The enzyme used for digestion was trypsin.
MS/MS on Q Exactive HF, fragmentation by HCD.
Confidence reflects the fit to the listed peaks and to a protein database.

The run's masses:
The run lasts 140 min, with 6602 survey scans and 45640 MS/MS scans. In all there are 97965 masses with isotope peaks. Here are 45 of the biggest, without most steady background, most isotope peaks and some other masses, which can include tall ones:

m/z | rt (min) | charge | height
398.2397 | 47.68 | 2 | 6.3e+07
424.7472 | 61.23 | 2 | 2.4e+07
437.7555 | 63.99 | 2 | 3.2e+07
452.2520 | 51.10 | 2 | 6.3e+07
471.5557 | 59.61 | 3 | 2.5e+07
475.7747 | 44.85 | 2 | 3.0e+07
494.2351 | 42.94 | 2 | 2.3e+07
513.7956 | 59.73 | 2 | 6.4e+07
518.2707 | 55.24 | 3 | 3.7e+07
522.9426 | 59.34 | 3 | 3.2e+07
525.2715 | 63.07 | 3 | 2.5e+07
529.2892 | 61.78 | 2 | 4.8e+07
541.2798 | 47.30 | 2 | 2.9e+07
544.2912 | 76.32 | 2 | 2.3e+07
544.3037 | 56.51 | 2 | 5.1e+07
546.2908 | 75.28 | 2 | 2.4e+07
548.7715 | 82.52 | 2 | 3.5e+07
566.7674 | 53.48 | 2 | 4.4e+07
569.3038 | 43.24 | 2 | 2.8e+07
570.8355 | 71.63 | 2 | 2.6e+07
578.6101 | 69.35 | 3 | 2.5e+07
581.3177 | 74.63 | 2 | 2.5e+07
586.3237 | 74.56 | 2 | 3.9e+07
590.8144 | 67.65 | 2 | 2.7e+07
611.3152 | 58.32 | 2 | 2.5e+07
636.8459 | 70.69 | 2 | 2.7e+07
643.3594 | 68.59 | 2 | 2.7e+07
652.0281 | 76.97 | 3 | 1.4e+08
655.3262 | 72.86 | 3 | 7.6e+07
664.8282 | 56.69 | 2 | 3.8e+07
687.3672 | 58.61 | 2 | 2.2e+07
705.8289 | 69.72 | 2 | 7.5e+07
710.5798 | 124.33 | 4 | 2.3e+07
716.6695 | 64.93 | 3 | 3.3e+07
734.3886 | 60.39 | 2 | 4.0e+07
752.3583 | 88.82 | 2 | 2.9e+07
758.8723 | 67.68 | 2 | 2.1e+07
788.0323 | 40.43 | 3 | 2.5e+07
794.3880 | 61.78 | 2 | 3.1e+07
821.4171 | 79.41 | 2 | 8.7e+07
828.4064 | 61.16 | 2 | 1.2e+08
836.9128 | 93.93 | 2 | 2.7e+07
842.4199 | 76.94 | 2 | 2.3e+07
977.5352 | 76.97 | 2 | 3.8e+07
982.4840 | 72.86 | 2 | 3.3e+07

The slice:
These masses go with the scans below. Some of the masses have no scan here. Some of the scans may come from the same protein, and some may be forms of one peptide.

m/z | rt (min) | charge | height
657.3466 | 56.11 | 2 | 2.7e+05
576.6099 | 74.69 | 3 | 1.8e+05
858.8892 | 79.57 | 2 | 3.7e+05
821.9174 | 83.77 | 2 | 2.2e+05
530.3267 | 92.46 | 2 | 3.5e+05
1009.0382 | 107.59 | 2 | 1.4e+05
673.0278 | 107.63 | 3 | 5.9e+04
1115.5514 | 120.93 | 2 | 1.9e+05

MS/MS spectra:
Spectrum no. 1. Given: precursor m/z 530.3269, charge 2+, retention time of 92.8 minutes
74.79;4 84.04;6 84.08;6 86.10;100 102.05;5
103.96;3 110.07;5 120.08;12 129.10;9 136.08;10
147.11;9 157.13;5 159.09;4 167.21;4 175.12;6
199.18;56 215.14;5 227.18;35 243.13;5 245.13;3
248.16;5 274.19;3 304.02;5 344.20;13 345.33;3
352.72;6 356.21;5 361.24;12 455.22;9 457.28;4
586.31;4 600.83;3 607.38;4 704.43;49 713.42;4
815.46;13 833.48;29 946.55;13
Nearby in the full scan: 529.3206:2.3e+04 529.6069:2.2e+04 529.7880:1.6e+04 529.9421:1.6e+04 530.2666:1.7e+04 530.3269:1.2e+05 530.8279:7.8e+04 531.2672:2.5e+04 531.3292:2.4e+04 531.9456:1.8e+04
Proposed peptide: ILEPFVLTK - 99%
Protein: NifX-associated nitrogen fixation protein (JAZ07_01935, A0A9E4KAF6, Candidatus Thiodiazotropha)
Explained peaks:
Imm-E-H2O: 84.04
Imm-K-NH3: 84.08
Imm-L/I: 86.10
Imm-E: 102.05
Imm-F: 120.08
y1-H2O: 129.10
y1: 147.11
a2: 199.18
int. LT: 215.14
b2: 227.18
int. LE: 243.13
int. PF: 245.13
y2: 248.16
int. PFV: 344.20
y6²⁺: 352.72
b3: 356.21
y3: 361.24
int. PFVL: 457.28
y5: 607.38
y6: 704.43
y7-H2O: 815.46
y7: 833.48
y8: 946.55

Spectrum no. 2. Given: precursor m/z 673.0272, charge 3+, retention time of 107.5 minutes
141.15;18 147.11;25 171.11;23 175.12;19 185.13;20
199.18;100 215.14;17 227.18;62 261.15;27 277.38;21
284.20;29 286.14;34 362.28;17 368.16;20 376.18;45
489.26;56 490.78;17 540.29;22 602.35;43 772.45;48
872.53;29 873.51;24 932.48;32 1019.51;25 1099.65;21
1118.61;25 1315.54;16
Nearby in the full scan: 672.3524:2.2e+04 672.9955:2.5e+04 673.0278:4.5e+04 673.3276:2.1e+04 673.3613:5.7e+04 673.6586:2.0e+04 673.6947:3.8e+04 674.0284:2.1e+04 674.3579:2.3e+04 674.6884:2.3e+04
Proposed peptide: IIGIDLGTTNSC(cam)VAILDGGK - 99%
Explained peaks:
y1: 147.11
int. AI: 185.13
a2: 199.18
b2: 227.18
y3: 261.15
b3: 284.20
int. GID: 286.14
y4: 376.18
y5: 489.26
y6: 602.35
y8: 772.45
y9: 932.48
y10: 1019.51

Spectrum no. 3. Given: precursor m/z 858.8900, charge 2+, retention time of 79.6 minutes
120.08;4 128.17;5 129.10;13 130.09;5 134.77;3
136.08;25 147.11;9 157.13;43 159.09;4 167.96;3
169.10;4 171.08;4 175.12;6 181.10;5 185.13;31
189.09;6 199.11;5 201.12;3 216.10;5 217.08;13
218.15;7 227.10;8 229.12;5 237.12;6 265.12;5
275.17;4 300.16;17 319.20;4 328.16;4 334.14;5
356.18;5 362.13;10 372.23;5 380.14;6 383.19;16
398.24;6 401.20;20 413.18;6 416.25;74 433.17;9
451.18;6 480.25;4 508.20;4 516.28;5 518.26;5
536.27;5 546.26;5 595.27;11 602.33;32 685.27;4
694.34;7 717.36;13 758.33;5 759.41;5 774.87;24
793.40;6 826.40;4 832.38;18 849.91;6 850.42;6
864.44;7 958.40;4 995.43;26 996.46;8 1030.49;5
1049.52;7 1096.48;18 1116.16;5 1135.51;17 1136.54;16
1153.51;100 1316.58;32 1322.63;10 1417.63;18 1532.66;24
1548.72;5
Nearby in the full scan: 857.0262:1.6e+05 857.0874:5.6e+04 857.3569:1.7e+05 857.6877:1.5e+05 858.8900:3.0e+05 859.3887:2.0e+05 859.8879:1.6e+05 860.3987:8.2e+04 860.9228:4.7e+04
Proposed peptide: AIDTYGTYDDWPTAK - 99%
Protein: NifX-associated nitrogen fixation protein (JAZ07_01935, A0A9E4KAF6, Candidatus Thiodiazotropha)
Explained peaks:
y1-H2O: 129.10
y1-NH3: 130.09
Imm-Y: 136.08
y1: 147.11
a2: 157.13
Imm-W: 159.09
int. PT-H2O: 181.10
b2: 185.13
int. DT-CO: 189.09
int. PT: 199.11
y2-NH3: 201.12
int. DT: 217.08
y2: 218.15
int. ID: 229.12
int. TY-CO: 237.12
int. TY: 265.12
b3: 300.16
y3: 319.20
int. DTY-H2O: 362.13
int. DTY: 380.14
b4-H2O: 383.19
y4-H2O: 398.24
b4: 401.20
y4: 416.25
y5: 602.33
y6: 717.36
y7: 832.38
y9: 1096.48
y10-H2O: 1135.51
y10: 1153.51
y11: 1316.58
y12: 1417.63
y13: 1532.66

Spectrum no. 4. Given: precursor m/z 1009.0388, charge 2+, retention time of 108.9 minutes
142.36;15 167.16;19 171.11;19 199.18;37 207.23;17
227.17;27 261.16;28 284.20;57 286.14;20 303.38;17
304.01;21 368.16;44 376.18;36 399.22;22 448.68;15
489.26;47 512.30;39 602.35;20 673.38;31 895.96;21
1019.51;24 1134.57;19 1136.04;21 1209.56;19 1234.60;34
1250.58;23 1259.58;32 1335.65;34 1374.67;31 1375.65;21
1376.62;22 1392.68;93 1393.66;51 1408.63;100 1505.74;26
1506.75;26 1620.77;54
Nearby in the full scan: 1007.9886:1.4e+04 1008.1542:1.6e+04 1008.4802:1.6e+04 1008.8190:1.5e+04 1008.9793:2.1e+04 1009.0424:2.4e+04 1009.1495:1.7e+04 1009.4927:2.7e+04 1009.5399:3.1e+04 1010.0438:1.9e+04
Same neutral mass as scan 2, at another charge. The peaks in common include scan 2's b2, b3, y3, y4, y5, y6 and y10.
Proposed peptide: IIGIDLGTTNSC(cam)VAILDGGK - 99%
Explained peaks:
int. IG: 171.11
a2: 199.18
b2: 227.17
y3: 261.16
b3: 284.20
int. GID: 286.14
y4: 376.18
int. IGID: 399.22
y5: 489.26
b5: 512.30
y6: 602.35
y7: 673.38
y18²⁺: 895.96
y10: 1019.51
y12: 1234.60
y13: 1335.65
y14-H2O: 1374.67
y14-NH3: 1375.65
y14: 1392.68
y15: 1505.74
y15 isotope: 1506.75
y16: 1620.77

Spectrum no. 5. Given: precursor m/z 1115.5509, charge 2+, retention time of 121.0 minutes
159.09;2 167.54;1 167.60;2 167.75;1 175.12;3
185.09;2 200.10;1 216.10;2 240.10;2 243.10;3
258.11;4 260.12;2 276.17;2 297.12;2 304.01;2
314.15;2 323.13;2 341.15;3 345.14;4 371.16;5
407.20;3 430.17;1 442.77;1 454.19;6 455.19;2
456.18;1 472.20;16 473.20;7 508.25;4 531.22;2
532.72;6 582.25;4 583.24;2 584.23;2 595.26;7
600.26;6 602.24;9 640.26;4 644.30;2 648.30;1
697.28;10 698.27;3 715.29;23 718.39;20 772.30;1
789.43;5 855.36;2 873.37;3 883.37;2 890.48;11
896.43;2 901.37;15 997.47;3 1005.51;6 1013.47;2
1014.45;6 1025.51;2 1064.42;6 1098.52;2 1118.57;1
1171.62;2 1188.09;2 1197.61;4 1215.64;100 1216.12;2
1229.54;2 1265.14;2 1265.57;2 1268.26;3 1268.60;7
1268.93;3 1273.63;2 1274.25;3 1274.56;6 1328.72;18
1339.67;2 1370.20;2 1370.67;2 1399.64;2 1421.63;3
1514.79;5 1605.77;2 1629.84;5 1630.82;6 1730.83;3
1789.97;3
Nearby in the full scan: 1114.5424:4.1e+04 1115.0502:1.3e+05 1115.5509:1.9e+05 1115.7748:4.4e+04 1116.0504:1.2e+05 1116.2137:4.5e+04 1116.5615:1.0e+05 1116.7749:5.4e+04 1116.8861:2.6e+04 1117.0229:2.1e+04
Proposed peptide: none found

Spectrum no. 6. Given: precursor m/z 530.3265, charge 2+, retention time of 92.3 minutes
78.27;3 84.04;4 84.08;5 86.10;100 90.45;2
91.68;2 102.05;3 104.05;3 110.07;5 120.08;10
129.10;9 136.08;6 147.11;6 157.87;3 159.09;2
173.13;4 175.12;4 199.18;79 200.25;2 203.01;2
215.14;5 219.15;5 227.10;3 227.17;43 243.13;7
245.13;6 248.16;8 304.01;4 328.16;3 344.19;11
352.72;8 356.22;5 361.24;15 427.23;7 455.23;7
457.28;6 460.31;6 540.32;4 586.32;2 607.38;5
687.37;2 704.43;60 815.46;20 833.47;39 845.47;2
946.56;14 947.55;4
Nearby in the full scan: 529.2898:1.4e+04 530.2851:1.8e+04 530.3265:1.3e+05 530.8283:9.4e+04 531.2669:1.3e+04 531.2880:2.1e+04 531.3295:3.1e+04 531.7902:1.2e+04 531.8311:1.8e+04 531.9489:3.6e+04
Same precursor as scan 1 and at about the same time. The peaks in common include scan 1's y1, y2, y3, y5, y6, y6²⁺, y7 and y8.
Proposed peptide: ILEPFVLTK - 99%
Protein: NifX-associated nitrogen fixation protein (JAZ07_01935, A0A9E4KAF6, Candidatus Thiodiazotropha)
Explained peaks:
Imm-E-H2O: 84.04
Imm-K-NH3: 84.08
Imm-L/I: 86.10
Imm-E: 102.05
Imm-F: 120.08
y1-H2O: 129.10
y1: 147.11
a2: 199.18
int. LT: 215.14
b2: 227.17
int. LE: 243.13
int. PF: 245.13
y2: 248.16
int. PFV: 344.19
y6²⁺: 352.72
b3: 356.22
y3: 361.24
int. PFVL: 457.28
y4: 460.31
y5: 607.38
y6: 704.43
y7-H2O: 815.46
y7: 833.47
y8: 946.56

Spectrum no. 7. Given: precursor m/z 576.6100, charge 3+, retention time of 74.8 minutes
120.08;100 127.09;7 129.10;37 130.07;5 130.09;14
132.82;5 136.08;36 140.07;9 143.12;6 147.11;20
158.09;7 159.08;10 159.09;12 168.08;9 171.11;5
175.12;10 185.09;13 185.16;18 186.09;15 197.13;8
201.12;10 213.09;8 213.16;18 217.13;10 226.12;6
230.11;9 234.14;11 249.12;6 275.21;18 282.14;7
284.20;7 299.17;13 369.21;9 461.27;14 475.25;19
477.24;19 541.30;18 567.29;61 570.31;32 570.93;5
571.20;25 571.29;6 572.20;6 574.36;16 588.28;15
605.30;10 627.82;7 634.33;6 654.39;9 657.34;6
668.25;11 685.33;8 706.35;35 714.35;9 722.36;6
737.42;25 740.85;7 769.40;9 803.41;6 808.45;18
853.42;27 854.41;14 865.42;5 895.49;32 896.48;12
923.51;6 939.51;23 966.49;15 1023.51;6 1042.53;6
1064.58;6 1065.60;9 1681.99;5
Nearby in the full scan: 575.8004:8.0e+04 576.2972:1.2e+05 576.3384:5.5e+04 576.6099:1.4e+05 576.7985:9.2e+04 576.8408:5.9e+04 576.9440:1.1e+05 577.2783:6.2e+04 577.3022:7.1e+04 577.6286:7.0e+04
Proposed peptide: QTEDDPFSAYLADKK - 99%
Explained peaks:
Imm-F: 120.08
y1-H2O: 129.10
y1-NH3: 130.09
Imm-Y: 136.08
y1: 147.11
b2-NH3: 213.09
b2: 230.11
y2: 275.21
y6²⁺: 369.21
y4: 461.27
y10²⁺: 570.31
precursor-NH3³⁺: 570.93
b5-H2O: 571.20
y5: 574.36
y11²⁺: 627.82
b6-H2O: 668.25
y12²⁺: 685.33
y6: 737.42
y13-H2O²⁺: 740.85
y7: 808.45
y8: 895.49
Likely co-fragmented peptide: QGLFTQGWSK (2+), giving b2 186.09, y2 234.14, b3 299.17, y4 477.24, y5 605.30, y6 706.35, y7 853.42

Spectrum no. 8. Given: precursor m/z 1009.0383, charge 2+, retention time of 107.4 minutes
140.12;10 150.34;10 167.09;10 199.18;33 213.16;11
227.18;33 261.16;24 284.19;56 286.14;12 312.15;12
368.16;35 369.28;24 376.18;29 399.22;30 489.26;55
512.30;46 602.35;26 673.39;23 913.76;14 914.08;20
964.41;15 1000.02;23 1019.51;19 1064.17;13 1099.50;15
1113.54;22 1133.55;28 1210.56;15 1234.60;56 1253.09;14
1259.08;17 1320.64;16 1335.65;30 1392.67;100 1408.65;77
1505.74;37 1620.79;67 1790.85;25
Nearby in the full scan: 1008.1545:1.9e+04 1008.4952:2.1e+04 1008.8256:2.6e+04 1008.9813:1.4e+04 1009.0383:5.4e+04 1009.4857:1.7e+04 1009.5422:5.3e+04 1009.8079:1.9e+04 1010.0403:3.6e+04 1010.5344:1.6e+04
The same precursor as scan 4, but 2 min earlier. Shared peaks include scan 4's y6, y7, y10, y12, y13, y14, y15 and y16.
Proposed peptide: IIGIDLGTTNSC(cam)VAILDGGK - 99%
Explained peaks:
a2: 199.18
b2: 227.18
y3: 261.16
b3: 284.19
int. GID: 286.14
y4: 376.18
int. IGID: 399.22
y5: 489.26
b5: 512.30
y6: 602.35
y7: 673.39
precursor-H2O²⁺: 1000.02
y10: 1019.51
y11: 1133.55
y12: 1234.60
y13: 1335.65
y14: 1392.67
y15: 1505.74
y16: 1620.79
y18: 1790.85

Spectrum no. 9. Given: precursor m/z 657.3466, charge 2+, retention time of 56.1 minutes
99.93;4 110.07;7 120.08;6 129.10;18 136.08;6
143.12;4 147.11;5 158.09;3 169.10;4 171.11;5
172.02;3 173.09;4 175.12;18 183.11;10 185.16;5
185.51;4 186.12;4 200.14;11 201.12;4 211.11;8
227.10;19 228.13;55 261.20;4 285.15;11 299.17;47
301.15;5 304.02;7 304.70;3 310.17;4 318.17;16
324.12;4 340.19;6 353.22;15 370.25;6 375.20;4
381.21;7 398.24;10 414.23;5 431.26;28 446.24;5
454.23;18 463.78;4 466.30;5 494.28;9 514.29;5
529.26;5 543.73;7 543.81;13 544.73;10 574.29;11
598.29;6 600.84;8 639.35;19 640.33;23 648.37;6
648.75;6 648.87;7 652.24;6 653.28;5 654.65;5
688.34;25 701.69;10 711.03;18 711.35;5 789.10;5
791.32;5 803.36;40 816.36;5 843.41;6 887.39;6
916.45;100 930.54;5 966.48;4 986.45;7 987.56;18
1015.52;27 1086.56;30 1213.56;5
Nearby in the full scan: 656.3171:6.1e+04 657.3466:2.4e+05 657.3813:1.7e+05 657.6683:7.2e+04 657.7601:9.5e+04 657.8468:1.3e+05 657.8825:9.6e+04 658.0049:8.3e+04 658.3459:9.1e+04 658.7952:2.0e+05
Proposed peptide: LNAVLDNGAAAER - 99%
Explained peaks:
int. AV-CO: 143.12
y1-NH3: 158.09
int. AV: 171.11
y1: 175.12
a2: 200.14
b2-NH3: 211.11
b2: 228.13
int. NAV: 285.15
b3: 299.17
a4: 370.25
y3: 375.20
b4-NH3: 381.21
b4: 398.24
y4: 446.24
y6: 574.29
y7: 688.34
y8: 803.36
y9: 916.45
y10: 1015.52
y11: 1086.56

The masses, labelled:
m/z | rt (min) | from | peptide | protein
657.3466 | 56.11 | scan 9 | LNAVLDNGAAAER | -
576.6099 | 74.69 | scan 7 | QTEDDPFSAYLADKK | -
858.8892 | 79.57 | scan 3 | AIDTYGTYDDWPTAK | NifX-associated nitrogen fixation protein (A0A9E4KAF6)
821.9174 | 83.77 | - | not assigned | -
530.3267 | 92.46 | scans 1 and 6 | ILEPFVLTK | NifX-associated nitrogen fixation protein (A0A9E4KAF6)
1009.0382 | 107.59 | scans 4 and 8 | IIGIDLGTTNSC(cam)VAILDGGK | -
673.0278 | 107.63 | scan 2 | IIGIDLGTTNSC(cam)VAILDGGK | -
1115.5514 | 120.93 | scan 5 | not assigned | -

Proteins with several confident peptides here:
- Scans 1, 3 and 6: 2 peptides of NifX-associated nitrogen fixation protein (JAZ07_01935, A0A9E4KAF6, Candidatus Thiodiazotropha). These scans cover residues 29-52 of its 157 residues.